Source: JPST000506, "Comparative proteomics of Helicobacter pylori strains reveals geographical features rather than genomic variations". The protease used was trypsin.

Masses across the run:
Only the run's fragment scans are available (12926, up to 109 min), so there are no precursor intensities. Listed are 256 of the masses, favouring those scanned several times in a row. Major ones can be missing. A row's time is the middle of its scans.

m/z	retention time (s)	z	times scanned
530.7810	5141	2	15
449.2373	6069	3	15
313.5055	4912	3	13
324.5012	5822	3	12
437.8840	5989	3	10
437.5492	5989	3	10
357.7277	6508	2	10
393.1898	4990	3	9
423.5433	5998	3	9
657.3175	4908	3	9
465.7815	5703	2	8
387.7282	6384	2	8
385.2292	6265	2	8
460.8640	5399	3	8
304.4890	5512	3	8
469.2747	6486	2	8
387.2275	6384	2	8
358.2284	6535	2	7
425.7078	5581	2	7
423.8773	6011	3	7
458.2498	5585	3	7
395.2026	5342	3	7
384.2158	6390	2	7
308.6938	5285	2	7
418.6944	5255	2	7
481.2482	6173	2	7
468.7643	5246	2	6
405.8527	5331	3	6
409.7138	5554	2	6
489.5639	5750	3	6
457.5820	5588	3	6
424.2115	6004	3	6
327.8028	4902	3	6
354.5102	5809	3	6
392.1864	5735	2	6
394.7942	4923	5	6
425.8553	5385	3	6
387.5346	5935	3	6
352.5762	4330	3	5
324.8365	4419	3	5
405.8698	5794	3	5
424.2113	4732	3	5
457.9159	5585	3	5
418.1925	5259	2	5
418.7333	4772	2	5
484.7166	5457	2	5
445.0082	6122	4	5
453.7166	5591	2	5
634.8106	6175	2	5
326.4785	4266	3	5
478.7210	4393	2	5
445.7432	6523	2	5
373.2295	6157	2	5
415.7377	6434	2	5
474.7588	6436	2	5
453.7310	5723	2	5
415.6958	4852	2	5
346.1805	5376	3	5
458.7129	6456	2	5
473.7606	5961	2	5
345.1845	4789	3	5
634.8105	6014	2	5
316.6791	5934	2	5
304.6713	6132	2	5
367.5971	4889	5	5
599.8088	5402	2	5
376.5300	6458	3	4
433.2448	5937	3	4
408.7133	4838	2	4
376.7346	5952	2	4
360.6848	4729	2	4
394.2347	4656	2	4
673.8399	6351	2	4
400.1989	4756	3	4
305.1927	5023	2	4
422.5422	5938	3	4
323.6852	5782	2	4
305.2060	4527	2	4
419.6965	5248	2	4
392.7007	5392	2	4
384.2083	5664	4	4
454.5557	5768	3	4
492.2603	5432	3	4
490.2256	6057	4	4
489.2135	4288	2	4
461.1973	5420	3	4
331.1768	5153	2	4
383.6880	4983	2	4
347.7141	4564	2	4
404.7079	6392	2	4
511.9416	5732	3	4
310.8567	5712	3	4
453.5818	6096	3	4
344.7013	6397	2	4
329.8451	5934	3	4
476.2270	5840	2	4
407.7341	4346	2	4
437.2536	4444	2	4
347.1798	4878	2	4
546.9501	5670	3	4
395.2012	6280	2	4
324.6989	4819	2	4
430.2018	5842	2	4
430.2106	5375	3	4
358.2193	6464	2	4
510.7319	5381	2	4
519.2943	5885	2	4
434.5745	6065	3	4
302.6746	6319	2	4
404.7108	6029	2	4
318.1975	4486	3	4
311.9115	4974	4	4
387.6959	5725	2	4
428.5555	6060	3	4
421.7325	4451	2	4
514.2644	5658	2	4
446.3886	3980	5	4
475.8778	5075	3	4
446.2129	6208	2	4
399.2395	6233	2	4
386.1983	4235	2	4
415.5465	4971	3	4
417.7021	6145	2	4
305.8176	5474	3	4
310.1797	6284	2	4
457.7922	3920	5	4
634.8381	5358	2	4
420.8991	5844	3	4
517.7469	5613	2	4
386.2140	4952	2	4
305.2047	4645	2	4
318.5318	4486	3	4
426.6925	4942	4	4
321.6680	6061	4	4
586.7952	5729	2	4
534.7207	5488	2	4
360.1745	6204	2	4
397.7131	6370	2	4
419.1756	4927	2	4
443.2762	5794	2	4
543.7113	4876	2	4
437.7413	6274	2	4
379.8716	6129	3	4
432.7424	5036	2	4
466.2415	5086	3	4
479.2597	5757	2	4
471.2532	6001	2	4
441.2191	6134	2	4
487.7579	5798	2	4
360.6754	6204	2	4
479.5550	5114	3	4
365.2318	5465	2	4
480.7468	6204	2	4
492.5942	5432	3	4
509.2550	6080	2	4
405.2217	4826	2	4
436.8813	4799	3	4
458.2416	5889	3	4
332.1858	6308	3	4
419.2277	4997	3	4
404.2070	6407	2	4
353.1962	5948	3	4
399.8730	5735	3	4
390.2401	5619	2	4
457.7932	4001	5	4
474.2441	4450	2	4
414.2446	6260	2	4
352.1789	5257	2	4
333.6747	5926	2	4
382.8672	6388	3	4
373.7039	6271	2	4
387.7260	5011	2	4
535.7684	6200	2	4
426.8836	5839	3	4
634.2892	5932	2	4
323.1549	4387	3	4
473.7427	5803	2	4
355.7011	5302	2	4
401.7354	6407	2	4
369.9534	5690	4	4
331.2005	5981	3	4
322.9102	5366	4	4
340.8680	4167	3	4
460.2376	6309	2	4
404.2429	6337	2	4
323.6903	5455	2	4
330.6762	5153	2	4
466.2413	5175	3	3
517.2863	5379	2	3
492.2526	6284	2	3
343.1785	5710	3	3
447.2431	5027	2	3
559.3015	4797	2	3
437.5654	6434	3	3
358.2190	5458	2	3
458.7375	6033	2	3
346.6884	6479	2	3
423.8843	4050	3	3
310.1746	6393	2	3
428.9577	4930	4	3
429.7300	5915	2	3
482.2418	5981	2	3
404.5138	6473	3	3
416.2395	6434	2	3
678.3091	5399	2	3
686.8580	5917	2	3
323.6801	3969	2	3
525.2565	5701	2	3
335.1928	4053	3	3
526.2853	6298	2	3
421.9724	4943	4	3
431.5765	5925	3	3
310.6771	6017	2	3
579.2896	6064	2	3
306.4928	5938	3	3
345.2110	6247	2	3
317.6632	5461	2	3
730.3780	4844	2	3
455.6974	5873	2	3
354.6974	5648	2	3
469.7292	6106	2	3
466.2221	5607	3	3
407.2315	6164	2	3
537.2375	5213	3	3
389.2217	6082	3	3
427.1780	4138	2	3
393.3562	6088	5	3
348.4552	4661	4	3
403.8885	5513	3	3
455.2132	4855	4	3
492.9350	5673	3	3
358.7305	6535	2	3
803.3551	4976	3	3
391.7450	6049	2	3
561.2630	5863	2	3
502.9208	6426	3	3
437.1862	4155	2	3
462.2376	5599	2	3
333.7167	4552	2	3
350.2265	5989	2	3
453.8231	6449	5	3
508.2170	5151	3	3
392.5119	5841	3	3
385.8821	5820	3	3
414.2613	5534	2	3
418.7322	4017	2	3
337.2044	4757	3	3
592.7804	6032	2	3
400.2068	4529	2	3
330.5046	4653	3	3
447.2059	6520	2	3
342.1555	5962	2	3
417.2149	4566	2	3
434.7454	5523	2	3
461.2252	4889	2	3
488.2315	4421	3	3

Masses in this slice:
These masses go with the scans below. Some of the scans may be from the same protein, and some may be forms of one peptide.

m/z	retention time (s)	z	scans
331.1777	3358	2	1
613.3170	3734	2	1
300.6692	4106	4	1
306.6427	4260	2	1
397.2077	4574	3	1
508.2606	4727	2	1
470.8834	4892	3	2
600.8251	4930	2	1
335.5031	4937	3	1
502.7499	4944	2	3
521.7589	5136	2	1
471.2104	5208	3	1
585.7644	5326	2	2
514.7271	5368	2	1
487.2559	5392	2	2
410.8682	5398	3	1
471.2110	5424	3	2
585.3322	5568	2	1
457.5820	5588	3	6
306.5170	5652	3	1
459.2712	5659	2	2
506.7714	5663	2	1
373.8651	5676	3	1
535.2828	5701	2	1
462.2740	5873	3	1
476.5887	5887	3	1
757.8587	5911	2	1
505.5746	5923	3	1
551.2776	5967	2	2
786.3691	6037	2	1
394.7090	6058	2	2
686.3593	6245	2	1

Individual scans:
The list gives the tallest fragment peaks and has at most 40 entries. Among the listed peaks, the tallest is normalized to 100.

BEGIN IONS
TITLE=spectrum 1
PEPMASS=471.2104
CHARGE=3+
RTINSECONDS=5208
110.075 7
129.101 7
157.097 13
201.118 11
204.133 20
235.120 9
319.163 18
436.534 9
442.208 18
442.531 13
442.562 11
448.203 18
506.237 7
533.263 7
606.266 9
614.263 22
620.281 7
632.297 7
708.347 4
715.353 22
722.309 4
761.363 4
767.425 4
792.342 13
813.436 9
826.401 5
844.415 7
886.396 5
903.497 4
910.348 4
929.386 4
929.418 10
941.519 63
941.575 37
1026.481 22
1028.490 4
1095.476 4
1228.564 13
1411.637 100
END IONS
Assignments: 204.133 (y(2)) | 319.163 (y(3)) | 448.203 (y(4)) | 792.342 (y(7)) | 929.418 (y(8)) | 1026.481 (y(9)) | 614.263 (y(11)(2+)) | 620.281 (b(6)) | 129.101 (y(1)-18) | 1095.476 (y(10)-18) | 157.097 (a(2)) | 1411.637 (precursor)
Leading candidate: SPNSPHC(cam)AIEN(deam)GK
Confidence: almost certain
From: a variant or close relative of GMP synthase [glutamine-hydrolyzing] (guaA, Q9ZKG4)

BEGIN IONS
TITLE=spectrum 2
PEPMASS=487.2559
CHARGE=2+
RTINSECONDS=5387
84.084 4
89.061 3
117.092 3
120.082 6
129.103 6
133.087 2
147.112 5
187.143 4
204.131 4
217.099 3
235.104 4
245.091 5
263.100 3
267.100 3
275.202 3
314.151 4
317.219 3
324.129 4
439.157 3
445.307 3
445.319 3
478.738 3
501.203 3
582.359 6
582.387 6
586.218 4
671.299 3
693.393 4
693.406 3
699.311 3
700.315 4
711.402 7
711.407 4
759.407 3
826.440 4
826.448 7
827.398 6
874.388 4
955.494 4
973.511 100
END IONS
Assignments: 147.112 (y(1)) | 275.202 (y(2)) | 445.319 (y(4)) | 582.359 (y(5)) | 711.407 (y(6)) | 826.440 (y(7)) | 263.100 (b(2)) | 586.218 (b(5)) | 699.311 (b(6)) | 827.398 (b(7)) | 129.103 (y(1)-18) | 693.406 (y(6)-18) | 245.091 (b(2)-18) | 235.104 (a(2)) | 478.738 (precursor-17(2+)) | 324.129 (EHG internal) | 439.157 (DEHG internal) | 120.082 (imm F)
Leading candidate: FDEHGLKK
Confidence: almost certain
From: Ribonuclease J (rnj, P56185)

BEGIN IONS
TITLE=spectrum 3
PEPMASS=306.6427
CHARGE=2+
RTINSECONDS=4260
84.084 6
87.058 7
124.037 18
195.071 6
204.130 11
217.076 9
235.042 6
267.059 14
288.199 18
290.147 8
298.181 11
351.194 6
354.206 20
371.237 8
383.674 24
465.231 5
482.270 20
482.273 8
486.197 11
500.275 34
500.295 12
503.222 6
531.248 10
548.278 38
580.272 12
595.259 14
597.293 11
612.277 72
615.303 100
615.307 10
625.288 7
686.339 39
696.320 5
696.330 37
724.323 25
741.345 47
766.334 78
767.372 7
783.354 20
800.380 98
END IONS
Assignments: no assignments
Leading candidate: no reliable match

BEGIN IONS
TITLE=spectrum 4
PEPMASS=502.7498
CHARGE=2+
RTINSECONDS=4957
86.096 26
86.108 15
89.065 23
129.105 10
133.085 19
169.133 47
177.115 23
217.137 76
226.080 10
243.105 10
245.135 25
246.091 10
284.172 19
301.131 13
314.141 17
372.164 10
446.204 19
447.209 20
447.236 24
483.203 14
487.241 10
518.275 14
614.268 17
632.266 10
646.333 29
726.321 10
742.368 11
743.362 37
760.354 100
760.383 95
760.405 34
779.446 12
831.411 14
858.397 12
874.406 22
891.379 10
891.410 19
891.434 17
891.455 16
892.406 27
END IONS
Assignments: 284.172 (y(2)) | 447.236 (y(3)) | 518.275 (y(4)) | 646.333 (y(5)) | 760.383 (y(6)) | 891.410 (y(7)) | 446.204 (y(7)(2+)) | 245.135 (b(2)) | 487.241 (b(4)) | 858.397 (b(7)) | 743.362 (y(6)-17) | 217.137 (a(2)) | 246.091 (MN internal) | 301.131 (YH internal) | 86.096 (imm L/I)
Leading candidate: IMNQAYHK
Confidence: almost certain
From: Neuraminyllactose-binding hemagglutinin (DD751_03005, A0A496H7R6)

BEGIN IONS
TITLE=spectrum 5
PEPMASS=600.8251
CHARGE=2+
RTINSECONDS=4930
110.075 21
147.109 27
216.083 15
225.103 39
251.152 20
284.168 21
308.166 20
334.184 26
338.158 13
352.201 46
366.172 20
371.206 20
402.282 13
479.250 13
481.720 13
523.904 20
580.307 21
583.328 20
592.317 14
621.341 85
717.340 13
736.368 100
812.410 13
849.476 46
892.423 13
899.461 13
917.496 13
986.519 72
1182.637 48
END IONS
Assignments: 284.168 (y(2)) | 371.206 (y(3)) | 621.341 (y(5)) | 736.368 (y(6)) | 986.519 (y(8)) | 352.201 (b(3)) | 580.307 (b(5)) | 917.496 (b(8)) | 334.184 (b(3)-18) | 899.461 (b(8)-18) | 592.317 (precursor-17(2+)) | 251.152 (HI internal)
Leading candidate: LTHIN(deam)HISHK
Confidence: almost certain
From: Competence protein (AA973_05590, A0A024C9F8)

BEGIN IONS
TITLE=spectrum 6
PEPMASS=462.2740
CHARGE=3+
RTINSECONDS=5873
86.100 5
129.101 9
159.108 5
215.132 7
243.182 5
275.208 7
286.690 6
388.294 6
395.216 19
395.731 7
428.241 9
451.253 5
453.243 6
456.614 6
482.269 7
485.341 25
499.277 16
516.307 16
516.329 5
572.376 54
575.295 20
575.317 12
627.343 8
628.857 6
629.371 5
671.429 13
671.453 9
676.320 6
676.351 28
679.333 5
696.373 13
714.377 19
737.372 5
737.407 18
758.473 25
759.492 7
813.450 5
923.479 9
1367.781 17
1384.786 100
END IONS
Assignments: 275.208 (y(2)) | 388.294 (y(3)) | 485.341 (y(4)) | 572.376 (y(5)) | 286.690 (y(5)(2+)) | 671.453 (y(6)) | 758.473 (y(7)) | 628.857 (y(12)(2+)) | 627.343 (b(6)) | 714.377 (b(7)) | 813.450 (b(8)) | 499.277 (b(10)(2+)) | 129.101 (y(1)-18) | 482.269 (b(5)-17) | 696.373 (b(7)-18)
Leading candidate: KAVEAQSVSPLKK
Confidence: almost certain
From: Uncharacterized protein (AA973_07015, A0A1A9HA58)

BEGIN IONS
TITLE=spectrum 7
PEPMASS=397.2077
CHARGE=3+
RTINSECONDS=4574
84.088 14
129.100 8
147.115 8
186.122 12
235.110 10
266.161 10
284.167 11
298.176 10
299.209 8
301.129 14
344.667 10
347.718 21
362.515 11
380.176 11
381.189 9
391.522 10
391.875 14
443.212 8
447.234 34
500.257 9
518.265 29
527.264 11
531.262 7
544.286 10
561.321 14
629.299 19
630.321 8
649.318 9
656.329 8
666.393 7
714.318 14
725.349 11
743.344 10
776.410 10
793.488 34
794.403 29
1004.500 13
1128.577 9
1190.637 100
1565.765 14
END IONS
Relative to scan 4, the neutral mass is about 185.12 Da heavier. Shared peaks include that scan's y(2), y(3) and y(4).
Assignments: 147.115 (y(1)) | 284.167 (y(2)) | 447.234 (y(3)) | 518.265 (y(4)) | 1004.500 (y(8)) | 186.122 (b(1)) | 299.209 (b(2)) | 544.286 (b(4)) | 129.100 (y(1)-18) | 266.161 (y(2)-18) | 500.257 (y(4)-18) | 629.299 (y(5)-17) | 743.344 (y(6)-17) | 527.264 (b(4)-17)
Leading candidate: (cam)-KIMNQAYHK
Confidence: more likely than not
Close rivals: K(cam)IMNQAYHK [less likely]
Positional isomers that this scan does not fully resolve.
From: Neuraminyllactose-binding hemagglutinin (DD751_03005, A0A496H7R6)

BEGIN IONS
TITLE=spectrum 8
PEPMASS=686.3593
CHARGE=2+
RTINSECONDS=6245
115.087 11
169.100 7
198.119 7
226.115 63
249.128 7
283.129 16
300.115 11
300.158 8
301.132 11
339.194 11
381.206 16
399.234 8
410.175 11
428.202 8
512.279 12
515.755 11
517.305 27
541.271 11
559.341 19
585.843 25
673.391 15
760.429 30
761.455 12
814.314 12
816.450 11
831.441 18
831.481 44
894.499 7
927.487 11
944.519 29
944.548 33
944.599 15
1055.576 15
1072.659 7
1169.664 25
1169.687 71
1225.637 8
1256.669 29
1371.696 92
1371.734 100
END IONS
Assignments: 517.305 (y(5)) | 673.391 (y(6)) | 760.429 (y(7)) | 831.481 (y(8)) | 944.548 (y(9)) | 1169.664 (y(11)) | 300.115 (b(3)) | 541.271 (b(5)) | 1225.637 (b(12)) | 1055.576 (y(10)-17) | 410.175 (b(4)-18)
Leading candidate: N(deam)SPQLASRPTATK
Confidence: highly likely
From: Adhesin (alpB, A0PAR3)

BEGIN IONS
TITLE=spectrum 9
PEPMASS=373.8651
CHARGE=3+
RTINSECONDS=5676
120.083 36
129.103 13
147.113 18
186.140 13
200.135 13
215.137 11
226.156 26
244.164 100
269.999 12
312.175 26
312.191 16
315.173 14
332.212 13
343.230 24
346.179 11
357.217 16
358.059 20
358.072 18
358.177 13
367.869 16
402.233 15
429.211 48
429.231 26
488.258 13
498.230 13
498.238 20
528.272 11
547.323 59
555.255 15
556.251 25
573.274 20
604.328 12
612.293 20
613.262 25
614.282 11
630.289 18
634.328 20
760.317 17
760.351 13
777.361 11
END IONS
Assignments: 147.113 (y(1)) | 244.164 (y(2)) | 343.230 (y(3)) | 547.323 (y(5)) | 315.173 (b(2)) | 429.211 (b(3)) | 573.274 (b(5)) | 630.289 (b(6)) | 777.361 (b(7)) | 129.103 (y(1)-18) | 498.238 (b(4)-18) | 555.255 (b(5)-18) | 556.251 (b(5)-17) | 612.293 (b(6)-18) | 613.262 (b(6)-17) | 760.351 (b(7)-17) | 367.869 (precursor-18(3+)) | 120.083 (imm F)
Leading candidate: (cam)-RTNSGGFVPK
Confidence: more likely than not
From: Neuraminyllactose-binding hemagglutinin (DD751_03005, A0A496H7R6), if the peptide is right

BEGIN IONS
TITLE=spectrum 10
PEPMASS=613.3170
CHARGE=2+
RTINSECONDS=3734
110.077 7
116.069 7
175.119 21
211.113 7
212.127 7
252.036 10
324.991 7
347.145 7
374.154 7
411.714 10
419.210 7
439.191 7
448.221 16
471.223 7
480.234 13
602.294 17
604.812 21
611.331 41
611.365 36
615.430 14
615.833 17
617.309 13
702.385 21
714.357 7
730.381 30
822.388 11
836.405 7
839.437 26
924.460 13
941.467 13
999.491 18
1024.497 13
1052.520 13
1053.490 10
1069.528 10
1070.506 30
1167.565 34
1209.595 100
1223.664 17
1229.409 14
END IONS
Assignments: no assignments
Leading candidate: no reliable match

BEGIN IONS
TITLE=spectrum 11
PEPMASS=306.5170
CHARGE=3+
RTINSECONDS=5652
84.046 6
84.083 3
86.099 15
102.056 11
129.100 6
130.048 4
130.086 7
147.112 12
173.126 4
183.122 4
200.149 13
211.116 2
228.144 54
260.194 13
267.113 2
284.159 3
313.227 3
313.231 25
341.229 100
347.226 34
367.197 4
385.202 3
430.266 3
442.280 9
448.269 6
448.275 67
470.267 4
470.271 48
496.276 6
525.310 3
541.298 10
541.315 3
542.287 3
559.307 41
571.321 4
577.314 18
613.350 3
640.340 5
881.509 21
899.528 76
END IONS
Assignments: 147.112 (y(1)) | 260.194 (y(2)) | 347.226 (y(3)) | 448.275 (y(4)) | 577.314 (y(5)) | 228.144 (b(2)) | 341.229 (b(3)) | 470.271 (b(4)) | 571.321 (b(5)) | 129.100 (y(1)-18) | 130.086 (y(1)-17) | 430.266 (y(4)-18) | 559.307 (y(5)-18) | 211.116 (b(2)-17) | 640.340 (b(6)-18) | 200.149 (a(2)) | 313.231 (a(3)) | 86.099 (imm L/I) | 102.056 (imm E)
Leading candidate: RALETSIK
Confidence: almost certain
From: Polyribonucleotide nucleotidyltransferase (pnp, A0A4Y4XKE2)

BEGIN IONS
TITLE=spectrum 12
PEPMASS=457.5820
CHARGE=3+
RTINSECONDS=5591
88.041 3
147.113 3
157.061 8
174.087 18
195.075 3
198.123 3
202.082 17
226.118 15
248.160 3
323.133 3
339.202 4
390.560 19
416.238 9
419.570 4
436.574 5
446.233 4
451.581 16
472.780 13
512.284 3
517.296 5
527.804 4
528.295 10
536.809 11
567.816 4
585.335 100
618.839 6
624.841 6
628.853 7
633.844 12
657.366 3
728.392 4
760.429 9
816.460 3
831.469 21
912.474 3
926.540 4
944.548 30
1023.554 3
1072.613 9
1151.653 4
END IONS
Against scan 8, this peptide measures about 0.98 Da lighter. Shared peaks include scan 8's y(5), y(7), y(8) and y(9).
Assignments: 147.113 (y(1)) | 248.160 (y(2)) | 517.296 (y(5)) | 760.429 (y(7)) | 831.469 (y(8)) | 416.238 (y(8)(2+)) | 944.548 (y(9)) | 472.780 (y(9)(2+)) | 1072.613 (y(10)) | 536.809 (y(10)(2+)) | 585.335 (y(11)(2+)) | 390.560 (y(11)(3+)) | 628.853 (y(12)(2+)) | 419.570 (y(12)(3+)) | 202.082 (b(2)) | 926.540 (y(9)-18) | 527.804 (y(10)-18(2+)) | 528.295 (y(10)-17(2+)) | 1151.653 (y(11)-18) | 174.087 (a(2)) | 451.581 (precursor-18(3+)) | 198.123 (PQ-28 internal) | 226.118 (PQ internal) | 339.202 (PQL internal)
Leading candidate: NSPQLASRPTATK
Confidence: almost certain
From: Adhesin (alpB, A0PAR3)

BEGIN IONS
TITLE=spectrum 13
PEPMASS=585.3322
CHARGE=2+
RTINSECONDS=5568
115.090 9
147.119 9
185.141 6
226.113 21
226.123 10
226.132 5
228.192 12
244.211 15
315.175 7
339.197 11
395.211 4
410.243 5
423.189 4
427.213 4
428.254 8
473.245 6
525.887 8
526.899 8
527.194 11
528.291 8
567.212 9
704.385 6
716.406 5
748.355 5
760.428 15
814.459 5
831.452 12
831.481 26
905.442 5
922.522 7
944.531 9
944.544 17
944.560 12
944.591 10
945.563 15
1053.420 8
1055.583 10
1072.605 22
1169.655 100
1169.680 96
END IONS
Against scan 12, this peptide measures about 201.07 Da lighter. Recurring here: scan 12's y(7), y(8), y(9) and y(10).
Assignments: 760.428 (y(7)) | 831.481 (y(8)) | 944.560 (y(9)) | 1072.605 (y(10)) | 226.123 (b(2)) | 339.197 (b(3)) | 410.243 (b(4)) | 922.522 (b(9)) | 814.459 (y(8)-17) | 1055.583 (y(10)-17) | 528.291 (y(10)-17(2+)) | 1169.680 (precursor)
Leading candidate: PQLASRPTATK
Confidence: almost certain
From: Adhesin (alpB, A0PAR3)

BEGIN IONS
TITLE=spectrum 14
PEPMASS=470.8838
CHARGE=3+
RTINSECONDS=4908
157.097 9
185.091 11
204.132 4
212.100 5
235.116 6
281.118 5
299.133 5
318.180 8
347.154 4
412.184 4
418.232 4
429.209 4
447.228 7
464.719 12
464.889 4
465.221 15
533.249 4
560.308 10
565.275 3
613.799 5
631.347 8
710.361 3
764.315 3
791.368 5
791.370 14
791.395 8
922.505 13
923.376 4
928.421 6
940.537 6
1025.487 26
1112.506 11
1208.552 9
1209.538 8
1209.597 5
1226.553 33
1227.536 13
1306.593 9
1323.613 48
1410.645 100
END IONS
Compared with scan 1, this peptide measures about 0.98 Da lighter. Recurring here: scan 1's y(2). Moved by the same mass: scan 1's y(3) to 318.180, y(4) to 447.228, y(7) to 791.370, y(8) to 928.421, y(9) to 1025.487.
Assignments: 204.132 (y(2)) | 318.180 (y(3)) | 447.228 (y(4)) | 560.308 (y(5)) | 631.347 (y(6)) | 791.370 (y(7)) | 928.421 (y(8)) | 464.719 (y(8)(2+)) | 1025.487 (y(9)) | 1112.506 (y(10)) | 1226.553 (y(11)) | 1323.613 (y(12)) | 185.091 (b(2)) | 299.133 (b(3)) | 429.209 (y(4)-18) | 1208.552 (y(11)-18) | 1209.538 (y(11)-17) | 1306.593 (y(12)-17) | 157.097 (a(2)) | 464.889 (precursor-18(3+)) | 1410.645 (precursor) | 533.249 (PNSPH internal)
Leading candidate: SPNSPHC(cam)AIENGK
Confidence: almost certain
From: a variant or close relative of GMP synthase [glutamine-hydrolyzing] (guaA, Q9ZKG4)

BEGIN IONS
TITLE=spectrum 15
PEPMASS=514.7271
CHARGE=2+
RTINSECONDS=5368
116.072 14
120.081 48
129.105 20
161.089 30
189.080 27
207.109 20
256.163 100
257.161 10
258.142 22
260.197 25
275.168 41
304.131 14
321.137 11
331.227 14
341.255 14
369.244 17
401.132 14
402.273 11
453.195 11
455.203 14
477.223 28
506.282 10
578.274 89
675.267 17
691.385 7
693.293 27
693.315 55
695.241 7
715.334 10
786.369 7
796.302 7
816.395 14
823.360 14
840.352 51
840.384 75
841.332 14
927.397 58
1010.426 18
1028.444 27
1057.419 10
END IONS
Assignments: 275.168 (y(2)) | 477.223 (y(4)) | 578.274 (y(5)) | 693.315 (y(6)) | 840.384 (y(7)) | 927.397 (y(8)) | 257.161 (y(2)-18) | 258.142 (y(2)-17) | 823.360 (y(7)-17) | 455.203 (y(8)-18(2+)) | 161.089 (a(2)) | 1028.444 (precursor) | 120.081 (imm F)
Leading candidate: TSFDTSDQK
Confidence: almost certain
From: Type I restriction enzyme endonuclease subunit (HK440_03370, A0AAE7ANQ1)

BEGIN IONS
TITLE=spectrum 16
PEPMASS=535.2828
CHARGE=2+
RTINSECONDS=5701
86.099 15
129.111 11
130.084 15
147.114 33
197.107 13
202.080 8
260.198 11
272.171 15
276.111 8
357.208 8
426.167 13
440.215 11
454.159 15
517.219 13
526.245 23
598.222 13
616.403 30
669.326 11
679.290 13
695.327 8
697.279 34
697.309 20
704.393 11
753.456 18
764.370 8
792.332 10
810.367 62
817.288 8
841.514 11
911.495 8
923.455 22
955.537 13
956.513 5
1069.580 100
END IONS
Assignments: 147.114 (y(1)) | 260.198 (y(2)) | 616.403 (y(6)) | 753.456 (y(7)) | 955.537 (y(9)) | 454.159 (b(4)) | 598.222 (b(6)) | 697.279 (b(7)) | 810.367 (b(8)) | 923.455 (b(9)) | 130.084 (y(1)-17) | 679.290 (b(7)-18) | 202.080 (a(2)) | 86.099 (imm L/I)
Leading candidate: (cam)-GDSHSGVIIK
Confidence: more likely than not
Close rivals: GD(cam)SHSGVIIK [less likely]
Positional isomers that this scan does not fully resolve.
From: Uncharacterized protein (AA973_07015, A0A1A9HA58), if the peptide is right

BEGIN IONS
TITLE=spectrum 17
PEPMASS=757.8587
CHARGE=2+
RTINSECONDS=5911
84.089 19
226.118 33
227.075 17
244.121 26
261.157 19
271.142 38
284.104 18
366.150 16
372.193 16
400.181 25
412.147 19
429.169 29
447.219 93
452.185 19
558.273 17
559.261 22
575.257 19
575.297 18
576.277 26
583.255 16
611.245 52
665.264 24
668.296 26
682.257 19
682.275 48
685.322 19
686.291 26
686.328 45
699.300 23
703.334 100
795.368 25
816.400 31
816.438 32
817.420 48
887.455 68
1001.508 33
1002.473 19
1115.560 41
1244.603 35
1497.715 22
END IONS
Assignments: 261.157 (y(2)) | 447.219 (y(4)) | 703.334 (y(6)) | 887.455 (y(8)) | 1001.508 (y(9)) | 1115.560 (y(10)) | 558.273 (y(10)(2+)) | 1244.603 (y(11)) | 271.142 (b(3)) | 400.181 (b(4)) | 699.300 (b(7)) | 372.193 (y(3)-18) | 685.322 (y(6)-18) | 611.245 (b(6)-17) | 682.275 (b(7)-17) | 795.368 (b(8)-17) | 429.169 (ENNA internal)
Leading candidate: VGNENNAIQQGENK
Confidence: almost certain
From: Plasmid stabilization protein (HGK51_04210, A0ABD7CD56)

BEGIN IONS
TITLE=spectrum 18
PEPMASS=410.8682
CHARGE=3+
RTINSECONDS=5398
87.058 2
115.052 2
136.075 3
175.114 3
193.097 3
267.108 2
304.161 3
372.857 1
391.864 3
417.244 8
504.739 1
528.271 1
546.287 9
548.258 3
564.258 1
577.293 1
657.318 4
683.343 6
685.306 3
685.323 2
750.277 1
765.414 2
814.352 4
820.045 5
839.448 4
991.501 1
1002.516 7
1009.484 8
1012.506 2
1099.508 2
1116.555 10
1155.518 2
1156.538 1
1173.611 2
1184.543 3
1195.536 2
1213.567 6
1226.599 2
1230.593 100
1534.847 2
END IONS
Assignments: 304.161 (y(2)) | 417.244 (y(3)) | 546.287 (y(4)) | 683.343 (y(5)) | 839.448 (y(6)) | 1002.516 (y(7)) | 1116.555 (y(8)) | 372.857 (y(8)(3+)) | 391.864 (y(9)(3+)) | 115.052 (b(2)) | 548.258 (b(5)) | 685.323 (b(6)) | 814.352 (b(7)) | 528.271 (y(4)-18) | 1099.508 (y(8)-17) | 1156.538 (y(9)-17) | 657.318 (a(6)) | 1230.593 (precursor) | 136.075 (imm Y)
Leading candidate: GGNYRHELER
Confidence: almost certain
From: a variant or close relative of Uncharacterized protein (F7218_05970, A0A7K1P129)

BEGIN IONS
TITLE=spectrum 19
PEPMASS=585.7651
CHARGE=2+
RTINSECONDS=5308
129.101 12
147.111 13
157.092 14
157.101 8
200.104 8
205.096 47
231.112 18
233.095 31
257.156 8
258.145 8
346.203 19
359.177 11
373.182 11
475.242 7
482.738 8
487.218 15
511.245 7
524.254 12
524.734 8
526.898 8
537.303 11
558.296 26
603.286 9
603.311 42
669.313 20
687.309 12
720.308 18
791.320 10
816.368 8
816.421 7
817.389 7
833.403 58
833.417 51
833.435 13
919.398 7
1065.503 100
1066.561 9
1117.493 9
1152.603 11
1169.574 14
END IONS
Assignments: 147.111 (y(1)) | 346.203 (y(3)) | 475.242 (y(4)) | 603.311 (y(5)) | 233.095 (b(2)) | 129.101 (y(1)-18) | 257.156 (y(2)-18) | 258.145 (y(2)-17) | 205.096 (a(2))
Leading candidate: TMFM(cam)QEAQK
Confidence: about even
Close rivals: (cam)-TMFMQEAQK [less likely]
Positional isomers that this scan does not fully resolve.
From: Uncharacterized protein (AA973_07015, A0A1A9HA58), if the peptide is right

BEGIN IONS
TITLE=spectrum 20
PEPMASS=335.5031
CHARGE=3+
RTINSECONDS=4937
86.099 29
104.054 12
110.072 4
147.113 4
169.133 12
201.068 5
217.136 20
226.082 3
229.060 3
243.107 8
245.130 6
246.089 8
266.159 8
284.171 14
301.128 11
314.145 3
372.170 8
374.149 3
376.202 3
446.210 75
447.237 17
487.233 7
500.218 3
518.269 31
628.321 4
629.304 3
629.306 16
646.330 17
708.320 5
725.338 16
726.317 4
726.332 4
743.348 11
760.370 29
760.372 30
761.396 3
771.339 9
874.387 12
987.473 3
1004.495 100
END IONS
The same neutral mass as scan 4, at another charge and at about the same time. The peaks in common include that scan's b(2), b(4), y(2), y(3), y(4), y(5), y(6) and y(7)(2+).
Assignments: 147.113 (y(1)) | 284.171 (y(2)) | 447.237 (y(3)) | 518.269 (y(4)) | 646.330 (y(5)) | 760.372 (y(6)) | 446.210 (y(7)(2+)) | 245.130 (b(2)) | 487.233 (b(4)) | 266.159 (y(2)-18) | 629.304 (y(5)-17) | 743.348 (y(6)-17) | 874.387 (y(7)-17) | 217.136 (a(2)) | 1004.495 (precursor) | 243.107 (NQ internal) | 246.089 (MN internal) | 301.128 (YH internal) | 314.145 (NQA internal) | 374.149 (MNQ internal) | 104.054 (imm M) | 110.072 (imm H)
Leading candidate: IMNQAYHK
Confidence: almost certain
From: Neuraminyllactose-binding hemagglutinin (DD751_03005, A0A496H7R6)

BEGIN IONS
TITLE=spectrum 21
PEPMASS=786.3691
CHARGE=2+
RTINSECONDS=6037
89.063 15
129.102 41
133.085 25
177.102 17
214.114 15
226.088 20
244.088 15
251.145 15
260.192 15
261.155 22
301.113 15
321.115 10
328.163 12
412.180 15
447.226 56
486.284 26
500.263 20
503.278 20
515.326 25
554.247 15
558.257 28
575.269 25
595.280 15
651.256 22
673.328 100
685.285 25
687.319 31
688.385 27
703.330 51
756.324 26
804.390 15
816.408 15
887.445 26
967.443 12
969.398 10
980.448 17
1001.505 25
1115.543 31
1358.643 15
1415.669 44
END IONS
Relative to scan 17, the neutral mass is about 57.02 Da heavier. The peaks in common include that scan's y(2), y(4), y(6), y(8), y(9) and y(10). Shifted by that mass: that scan's b(3) to 328.163, b(7) to 756.324.
Assignments: 261.155 (y(2)) | 447.226 (y(4)) | 575.269 (y(5)) | 703.330 (y(6)) | 816.408 (y(7)) | 887.445 (y(8)) | 1001.505 (y(9)) | 1115.543 (y(10)) | 1358.643 (y(12)) | 1415.669 (y(13)) | 328.163 (b(3)) | 685.285 (b(6)) | 756.324 (b(7)) | 558.257 (y(5)-17) | 980.448 (b(9)-17) | 129.102 (a(1)) | 301.113 (GNE internal)
Leading candidate: (cam)-VGNENNAIQQGENK
Confidence: highly likely
From: Plasmid stabilization protein (HGK51_04210, A0ABD7CD56)

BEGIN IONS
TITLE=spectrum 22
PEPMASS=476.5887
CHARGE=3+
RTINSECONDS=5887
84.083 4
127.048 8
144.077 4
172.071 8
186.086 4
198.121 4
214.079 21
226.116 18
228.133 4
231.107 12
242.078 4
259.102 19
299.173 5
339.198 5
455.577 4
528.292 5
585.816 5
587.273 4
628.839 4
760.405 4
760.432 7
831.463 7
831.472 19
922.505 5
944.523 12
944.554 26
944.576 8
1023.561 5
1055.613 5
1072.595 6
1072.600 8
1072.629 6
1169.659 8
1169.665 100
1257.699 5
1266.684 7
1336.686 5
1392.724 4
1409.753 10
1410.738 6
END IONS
Against scan 12, this peptide measures about 57.02 Da heavier. Recurring here: scan 12's y(7), y(8), y(9), y(10) and y(12)(2+). Shifted by that mass: scan 12's b(2) to 259.102.
Assignments: 760.432 (y(7)) | 831.472 (y(8)) | 944.554 (y(9)) | 1072.600 (y(10)) | 1169.665 (y(11)) | 628.839 (y(12)(2+)) | 172.071 (b(1)) | 259.102 (b(2)) | 528.292 (y(10)-17(2+)) | 242.078 (b(2)-17) | 144.077 (a(1)) | 231.107 (a(2))
Leading candidate: (cam)-NSPQLASRPTATK
Confidence: highly likely
From: Adhesin (alpB, A0PAR3)

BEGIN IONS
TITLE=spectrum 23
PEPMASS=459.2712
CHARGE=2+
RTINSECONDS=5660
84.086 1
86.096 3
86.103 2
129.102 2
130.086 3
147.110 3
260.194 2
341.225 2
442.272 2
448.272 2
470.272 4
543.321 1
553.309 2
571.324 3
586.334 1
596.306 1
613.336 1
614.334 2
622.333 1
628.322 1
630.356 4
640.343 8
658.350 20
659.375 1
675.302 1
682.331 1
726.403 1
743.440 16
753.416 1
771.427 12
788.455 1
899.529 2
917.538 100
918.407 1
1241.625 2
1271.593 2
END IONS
Same neutral mass as scan 11, at another charge and at about the same time. Shared peaks include that scan's b(3), b(4), b(5), y(1), y(2) and y(4).
Assignments: 147.110 (y(1)) | 260.194 (y(2)) | 448.272 (y(4)) | 341.225 (b(3)) | 470.272 (b(4)) | 571.324 (b(5)) | 658.350 (b(6)) | 771.427 (b(7)) | 129.102 (y(1)-18) | 130.086 (y(1)-17) | 743.440 (y(7)-18) | 553.309 (b(5)-18) | 640.343 (b(6)-18) | 753.416 (b(7)-18) | 442.272 (a(4)) | 543.321 (a(5)) | 917.538 (precursor) | 86.096 (imm L/I)
Leading candidate: RALETSIK
Confidence: almost certain
From: Polyribonucleotide nucleotidyltransferase (pnp, A0A4Y4XKE2)

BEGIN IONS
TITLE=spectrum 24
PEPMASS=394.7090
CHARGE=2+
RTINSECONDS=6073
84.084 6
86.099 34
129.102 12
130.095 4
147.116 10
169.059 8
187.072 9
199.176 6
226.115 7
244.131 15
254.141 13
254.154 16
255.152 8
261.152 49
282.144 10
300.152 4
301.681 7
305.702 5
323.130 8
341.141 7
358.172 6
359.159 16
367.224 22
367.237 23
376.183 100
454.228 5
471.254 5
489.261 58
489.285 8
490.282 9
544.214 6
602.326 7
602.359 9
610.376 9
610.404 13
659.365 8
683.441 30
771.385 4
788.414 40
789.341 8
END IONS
Assignments: 261.152 (y(2)) | 376.183 (y(3)) | 489.261 (y(4)) | 602.359 (y(5)) | 301.681 (y(5)(2+)) | 659.365 (y(6)) | 187.072 (b(2)) | 300.152 (b(3)) | 129.102 (y(1)-18) | 244.131 (y(2)-17) | 358.172 (y(3)-18) | 359.159 (y(3)-17) | 471.254 (y(4)-18) | 169.059 (b(2)-18) | 282.144 (b(3)-18) | 788.414 (precursor) | 86.099 (imm L/I)
Leading candidate: EGIIDNK
Confidence: almost certain
From: Type I restriction enzyme endonuclease subunit (HK440_03370, A0AAE7ANQ1)

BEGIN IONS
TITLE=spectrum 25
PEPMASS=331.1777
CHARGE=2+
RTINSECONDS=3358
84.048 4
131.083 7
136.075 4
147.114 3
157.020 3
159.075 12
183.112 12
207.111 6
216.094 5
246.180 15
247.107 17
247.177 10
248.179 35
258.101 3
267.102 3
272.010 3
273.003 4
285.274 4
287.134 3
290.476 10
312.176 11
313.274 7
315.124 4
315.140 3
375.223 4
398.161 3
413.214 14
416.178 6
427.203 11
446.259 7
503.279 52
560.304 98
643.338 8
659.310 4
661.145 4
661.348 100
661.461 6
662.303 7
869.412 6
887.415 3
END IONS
Assignments: 147.114 (y(1)) | 246.180 (y(2)) | 375.223 (y(3)) | 446.259 (y(4)) | 503.279 (y(5)) | 560.304 (y(6)) | 159.075 (b(2)) | 216.094 (b(3)) | 287.134 (b(4)) | 416.178 (b(5)) | 398.161 (b(5)-18) | 131.083 (a(2)) | 661.348 (precursor)
Leading candidate: TGGAEVK
Confidence: almost certain
From: Adhesin (alpB, A0PAR3)

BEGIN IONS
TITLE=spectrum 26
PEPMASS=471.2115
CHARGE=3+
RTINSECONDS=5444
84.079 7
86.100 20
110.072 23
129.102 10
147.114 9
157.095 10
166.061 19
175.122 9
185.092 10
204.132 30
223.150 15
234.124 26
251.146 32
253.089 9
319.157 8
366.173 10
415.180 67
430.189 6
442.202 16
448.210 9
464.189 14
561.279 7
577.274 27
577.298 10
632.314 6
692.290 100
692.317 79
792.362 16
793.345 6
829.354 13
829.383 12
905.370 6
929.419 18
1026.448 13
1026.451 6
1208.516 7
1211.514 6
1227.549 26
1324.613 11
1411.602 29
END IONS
Assignments: 147.114 (y(1)) | 204.132 (y(2)) | 319.157 (y(3)) | 448.210 (y(4)) | 561.279 (y(5)) | 632.314 (y(6)) | 792.362 (y(7)) | 929.419 (y(8)) | 1026.451 (y(9)) | 1227.549 (y(11)) | 1324.613 (y(12)) | 442.202 (y(12)(3+)) | 185.092 (b(2)) | 1208.516 (b(11)) | 129.102 (y(1)-18) | 430.189 (y(4)-18) | 157.095 (a(2)) | 110.072 (imm H)
Leading candidate: SPNSPHC(cam)AIES(fo)GK
Confidence: highly likely
From: a variant or close relative of GMP synthase [glutamine-hydrolyzing] (guaA, Q9ZKG4)

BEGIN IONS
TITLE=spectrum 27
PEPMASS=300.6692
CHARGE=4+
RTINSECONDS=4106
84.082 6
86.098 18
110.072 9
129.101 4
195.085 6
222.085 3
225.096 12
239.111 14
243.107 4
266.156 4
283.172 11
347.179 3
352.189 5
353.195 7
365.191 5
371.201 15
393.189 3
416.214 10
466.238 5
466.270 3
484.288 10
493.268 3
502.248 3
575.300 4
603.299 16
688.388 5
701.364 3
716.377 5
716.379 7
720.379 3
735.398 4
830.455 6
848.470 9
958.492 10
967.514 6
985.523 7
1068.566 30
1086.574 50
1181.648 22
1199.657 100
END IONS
Assignments: 371.201 (y(3)) | 484.288 (y(4)) | 848.470 (y(7)) | 985.523 (y(8)) | 493.268 (y(8)(2+)) | 1086.574 (y(9)) | 716.379 (b(6)) | 129.101 (y(1)-18) | 353.195 (y(3)-18) | 466.270 (y(4)-18) | 830.455 (y(7)-18) | 967.514 (y(8)-18) | 1068.566 (y(9)-18) | 688.388 (a(6)) | 1199.657 (precursor) | 225.096 (SH internal) | 239.111 (TH internal) | 365.191 (HIN internal) | 466.238 (THIN internal) | 502.248 (HINH internal) | 86.098 (imm L/I) | 110.072 (imm H)
Leading candidate: LTHINHISHK
Confidence: almost certain
From: Competence protein (AA973_05590, A0A024C9F8)

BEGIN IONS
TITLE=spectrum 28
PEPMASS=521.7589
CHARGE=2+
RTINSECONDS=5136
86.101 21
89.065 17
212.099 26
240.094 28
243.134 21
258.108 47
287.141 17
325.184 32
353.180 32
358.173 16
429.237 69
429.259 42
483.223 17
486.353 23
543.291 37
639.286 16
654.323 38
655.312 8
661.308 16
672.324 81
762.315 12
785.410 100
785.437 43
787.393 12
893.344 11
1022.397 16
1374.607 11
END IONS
Assignments: 543.291 (y(5)) | 672.324 (y(6)) | 785.410 (y(7)) | 258.108 (b(2)) | 654.323 (y(6)-18) | 655.312 (y(6)-17) | 240.094 (b(2)-18) | 353.180 (b(3)-18) | 243.134 (LE internal)
Leading candidate: EQLENPNAK
Confidence: highly likely
From: Type I restriction enzyme endonuclease subunit (HK440_03370, A0AAE7ANQ1)

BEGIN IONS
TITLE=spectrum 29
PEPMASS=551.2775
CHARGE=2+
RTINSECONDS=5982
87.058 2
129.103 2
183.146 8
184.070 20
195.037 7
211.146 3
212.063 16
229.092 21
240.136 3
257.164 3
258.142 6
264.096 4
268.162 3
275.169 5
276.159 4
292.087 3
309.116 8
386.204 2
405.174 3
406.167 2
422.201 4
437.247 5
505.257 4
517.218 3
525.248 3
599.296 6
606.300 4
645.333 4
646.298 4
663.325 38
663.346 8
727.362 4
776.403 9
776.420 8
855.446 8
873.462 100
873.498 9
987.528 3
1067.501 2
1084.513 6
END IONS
Assignments: 275.169 (y(2)) | 505.257 (y(4)) | 606.300 (y(5)) | 663.325 (y(6)) | 776.420 (y(7)) | 873.462 (y(8)) | 229.092 (b(2)) | 258.142 (y(2)-17) | 386.204 (y(3)-18) | 646.298 (y(6)-17) | 855.446 (y(8)-18) | 212.063 (b(2)-17) | 309.116 (b(3)-17) | 422.201 (b(4)-17) | 268.162 (PLG internal) | 599.296 (PLGTTE internal)
Leading candidate: NNPLGTTEQK
Confidence: almost certain
From: Type I restriction enzyme endonuclease subunit (HK440_03370, A0AAE7ANQ1)

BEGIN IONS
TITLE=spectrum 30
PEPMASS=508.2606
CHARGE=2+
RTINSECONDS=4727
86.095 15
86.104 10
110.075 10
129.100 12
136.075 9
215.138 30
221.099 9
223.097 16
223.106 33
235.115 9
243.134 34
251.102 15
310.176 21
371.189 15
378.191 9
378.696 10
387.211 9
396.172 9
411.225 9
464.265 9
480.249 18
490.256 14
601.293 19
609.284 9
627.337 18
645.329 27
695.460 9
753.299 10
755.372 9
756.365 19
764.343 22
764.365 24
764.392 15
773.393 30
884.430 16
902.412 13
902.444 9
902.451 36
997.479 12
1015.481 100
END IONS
Assignments: 310.176 (y(2)) | 411.225 (y(3)) | 645.329 (y(5)) | 773.393 (y(6)) | 902.444 (y(7)) | 243.134 (b(2)) | 371.189 (b(3)) | 627.337 (y(5)-18) | 755.372 (y(6)-18) | 756.365 (y(6)-17) | 378.191 (y(6)-18(2+)) | 884.430 (y(7)-18) | 215.138 (a(2)) | 86.095 (imm L/I) | 136.075 (imm Y)
Leading candidate: IEQHPTYK
Confidence: almost certain
From: Phospho-2-dehydro-3-deoxyheptonate aldolase (HGK51_00620, A0ABD7CAH2)

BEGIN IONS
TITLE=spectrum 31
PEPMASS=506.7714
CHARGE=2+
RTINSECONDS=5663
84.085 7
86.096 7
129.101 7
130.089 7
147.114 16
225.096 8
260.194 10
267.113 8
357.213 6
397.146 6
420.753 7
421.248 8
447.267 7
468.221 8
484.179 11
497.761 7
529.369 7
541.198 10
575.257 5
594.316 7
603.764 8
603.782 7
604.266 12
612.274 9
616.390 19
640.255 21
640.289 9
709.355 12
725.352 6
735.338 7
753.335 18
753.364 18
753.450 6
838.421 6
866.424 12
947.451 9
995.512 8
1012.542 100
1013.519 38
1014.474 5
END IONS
Assignments: 147.114 (y(1)) | 260.194 (y(2)) | 529.369 (y(5)) | 753.450 (y(7)) | 420.753 (y(8)(2+)) | 397.146 (b(4)) | 484.179 (b(5)) | 541.198 (b(6)) | 753.364 (b(8)) | 866.424 (b(9)) | 129.101 (y(1)-18) | 130.089 (y(1)-17) | 735.338 (b(8)-18) | 725.352 (a(8)) | 497.761 (precursor-18(2+)) | 1012.542 (precursor) | 357.213 (SGVI internal) | 86.096 (imm L/I)
Leading candidate: GDSHSGVIIK
Confidence: almost certain
From: Uncharacterized protein (AA973_07015, A0A1A9HA58)

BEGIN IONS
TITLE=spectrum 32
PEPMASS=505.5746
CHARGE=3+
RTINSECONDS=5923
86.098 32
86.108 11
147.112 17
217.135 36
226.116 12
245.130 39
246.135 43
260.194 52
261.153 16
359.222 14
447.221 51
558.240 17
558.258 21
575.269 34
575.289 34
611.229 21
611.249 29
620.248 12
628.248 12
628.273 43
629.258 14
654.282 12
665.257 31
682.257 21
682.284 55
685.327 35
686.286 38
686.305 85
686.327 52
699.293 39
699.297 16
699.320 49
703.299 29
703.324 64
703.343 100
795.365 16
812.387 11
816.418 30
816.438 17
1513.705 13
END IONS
The same neutral mass as scan 17, at another charge and at about the same time. Shared peaks include scan 17's b(7), y(2), y(4) and y(6).
Assignments: 147.112 (y(1)) | 261.153 (y(2)) | 447.221 (y(4)) | 575.269 (y(5)) | 703.343 (y(6)) | 816.418 (y(7)) | 628.273 (b(6)) | 699.297 (b(7)) | 812.387 (b(8)) | 558.258 (y(5)-17) | 685.327 (y(6)-18) | 686.305 (y(6)-17) | 699.320 (y(13)-18(2+)) | 611.249 (b(6)-17) | 682.284 (b(7)-17) | 795.365 (b(8)-17) | 86.098 (imm L/I)
Leading candidate: VGNENNAIQQGENK
Confidence: almost certain
From: Plasmid stabilization protein (HGK51_04210, A0ABD7CD56)

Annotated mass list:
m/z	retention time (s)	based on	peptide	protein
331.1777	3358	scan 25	TGGAEVK	alpB
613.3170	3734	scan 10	not assigned	-
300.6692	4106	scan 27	LTHINHISHK	Competence protein (A0A024C9F8)
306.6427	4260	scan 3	not assigned	-
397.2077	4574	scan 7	(cam)-KIMNQAYHK (site uncertain)	Neuraminyllactose-binding hemagglutinin (A0A496H7R6)
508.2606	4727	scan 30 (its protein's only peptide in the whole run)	IEQHPTYK	Phospho-2-dehydro-3-deoxyheptonate aldolase (A0ABD7CAH2) (rests on one peptide)
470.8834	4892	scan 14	SPNSPHC(cam)AIENGK	a variant or close relative of guaA
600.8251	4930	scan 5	LTHIN(deam)HISHK	Competence protein (A0A024C9F8)
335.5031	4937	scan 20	IMNQAYHK	Neuraminyllactose-binding hemagglutinin (A0A496H7R6)
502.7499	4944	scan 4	IMNQAYHK	Neuraminyllactose-binding hemagglutinin (A0A496H7R6)
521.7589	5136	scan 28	EQLENPNAK	Type I restriction enzyme endonuclease subunit (A0AAE7ANQ1)
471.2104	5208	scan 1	SPNSPHC(cam)AIEN(deam)GK	a variant or close relative of guaA
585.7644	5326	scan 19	TMFM(cam)QEAQK (uncertain)	Uncharacterized protein (A0A1A9HA58), if the peptide is right
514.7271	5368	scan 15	TSFDTSDQK	Type I restriction enzyme endonuclease subunit (A0AAE7ANQ1)
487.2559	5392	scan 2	FDEHGLKK	rnj
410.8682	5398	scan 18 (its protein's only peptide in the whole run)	GGNYRHELER	a variant or close relative of Uncharacterized protein (A0A7K1P129) (rests on one peptide)
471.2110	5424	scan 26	SPNSPHC(cam)AIES(fo)GK	a variant or close relative of guaA
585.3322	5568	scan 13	PQLASRPTATK	alpB
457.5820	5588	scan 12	NSPQLASRPTATK	alpB
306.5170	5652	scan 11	RALETSIK	pnp
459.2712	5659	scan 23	RALETSIK	pnp
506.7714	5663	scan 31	GDSHSGVIIK	Uncharacterized protein (A0A1A9HA58)
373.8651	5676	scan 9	(cam)-RTNSGGFVPK (uncertain)	Neuraminyllactose-binding hemagglutinin (A0A496H7R6), if the peptide is right
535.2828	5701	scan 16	(cam)-GDSHSGVIIK (uncertain)	Uncharacterized protein (A0A1A9HA58), if the peptide is right
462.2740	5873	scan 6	KAVEAQSVSPLKK	Uncharacterized protein (A0A1A9HA58)
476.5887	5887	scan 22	(cam)-NSPQLASRPTATK	alpB
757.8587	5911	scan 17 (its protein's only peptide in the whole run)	VGNENNAIQQGENK	Plasmid stabilization protein (A0ABD7CD56) (rests on one peptide)
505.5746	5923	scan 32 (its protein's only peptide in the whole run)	VGNENNAIQQGENK	Plasmid stabilization protein (A0ABD7CD56) (rests on one peptide)
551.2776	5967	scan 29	NNPLGTTEQK	Type I restriction enzyme endonuclease subunit (A0AAE7ANQ1)
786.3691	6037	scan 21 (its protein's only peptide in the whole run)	(cam)-VGNENNAIQQGENK	Plasmid stabilization protein (A0ABD7CD56) (rests on one peptide)
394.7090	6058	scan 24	EGIIDNK	Type I restriction enzyme endonuclease subunit (A0AAE7ANQ1)
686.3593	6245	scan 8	N(deam)SPQLASRPTATK	alpB

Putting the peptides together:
- Scans 1, 14 and 26: 2 peptides of GMP synthase [glutamine-hydrolyzing] (guaA, Q9ZKG4) or of its close relatives.
- Scans 4, 7 and 20: 2 peptides of Neuraminyllactose-binding hemagglutinin (DD751_03005, A0A496H7R6). These scans cover residues 213-221 of its 249 residues. Scan 9 may belong here too.
- Scans 6 and 31: 2 peptides of Uncharacterized protein (AA973_07015, A0A1A9HA58). These scans cover residues 157-166 and 213-225 of its 225 residues. Scans 16 and 19 may belong here too.
- Scans 8, 12, 13, 22 and 25: 3 peptides of Adhesin (alpB, A0PAR3). These scans cover residues 451-463 and 507-513 of its 528 residues.
- Scans 15, 24, 28 and 29: 4 peptides of Type I restriction enzyme endonuclease subunit (HK440_03370, A0AAE7ANQ1). These scans cover residues 373-381, 452-461, 495-501 and 612-620 of its 998 residues.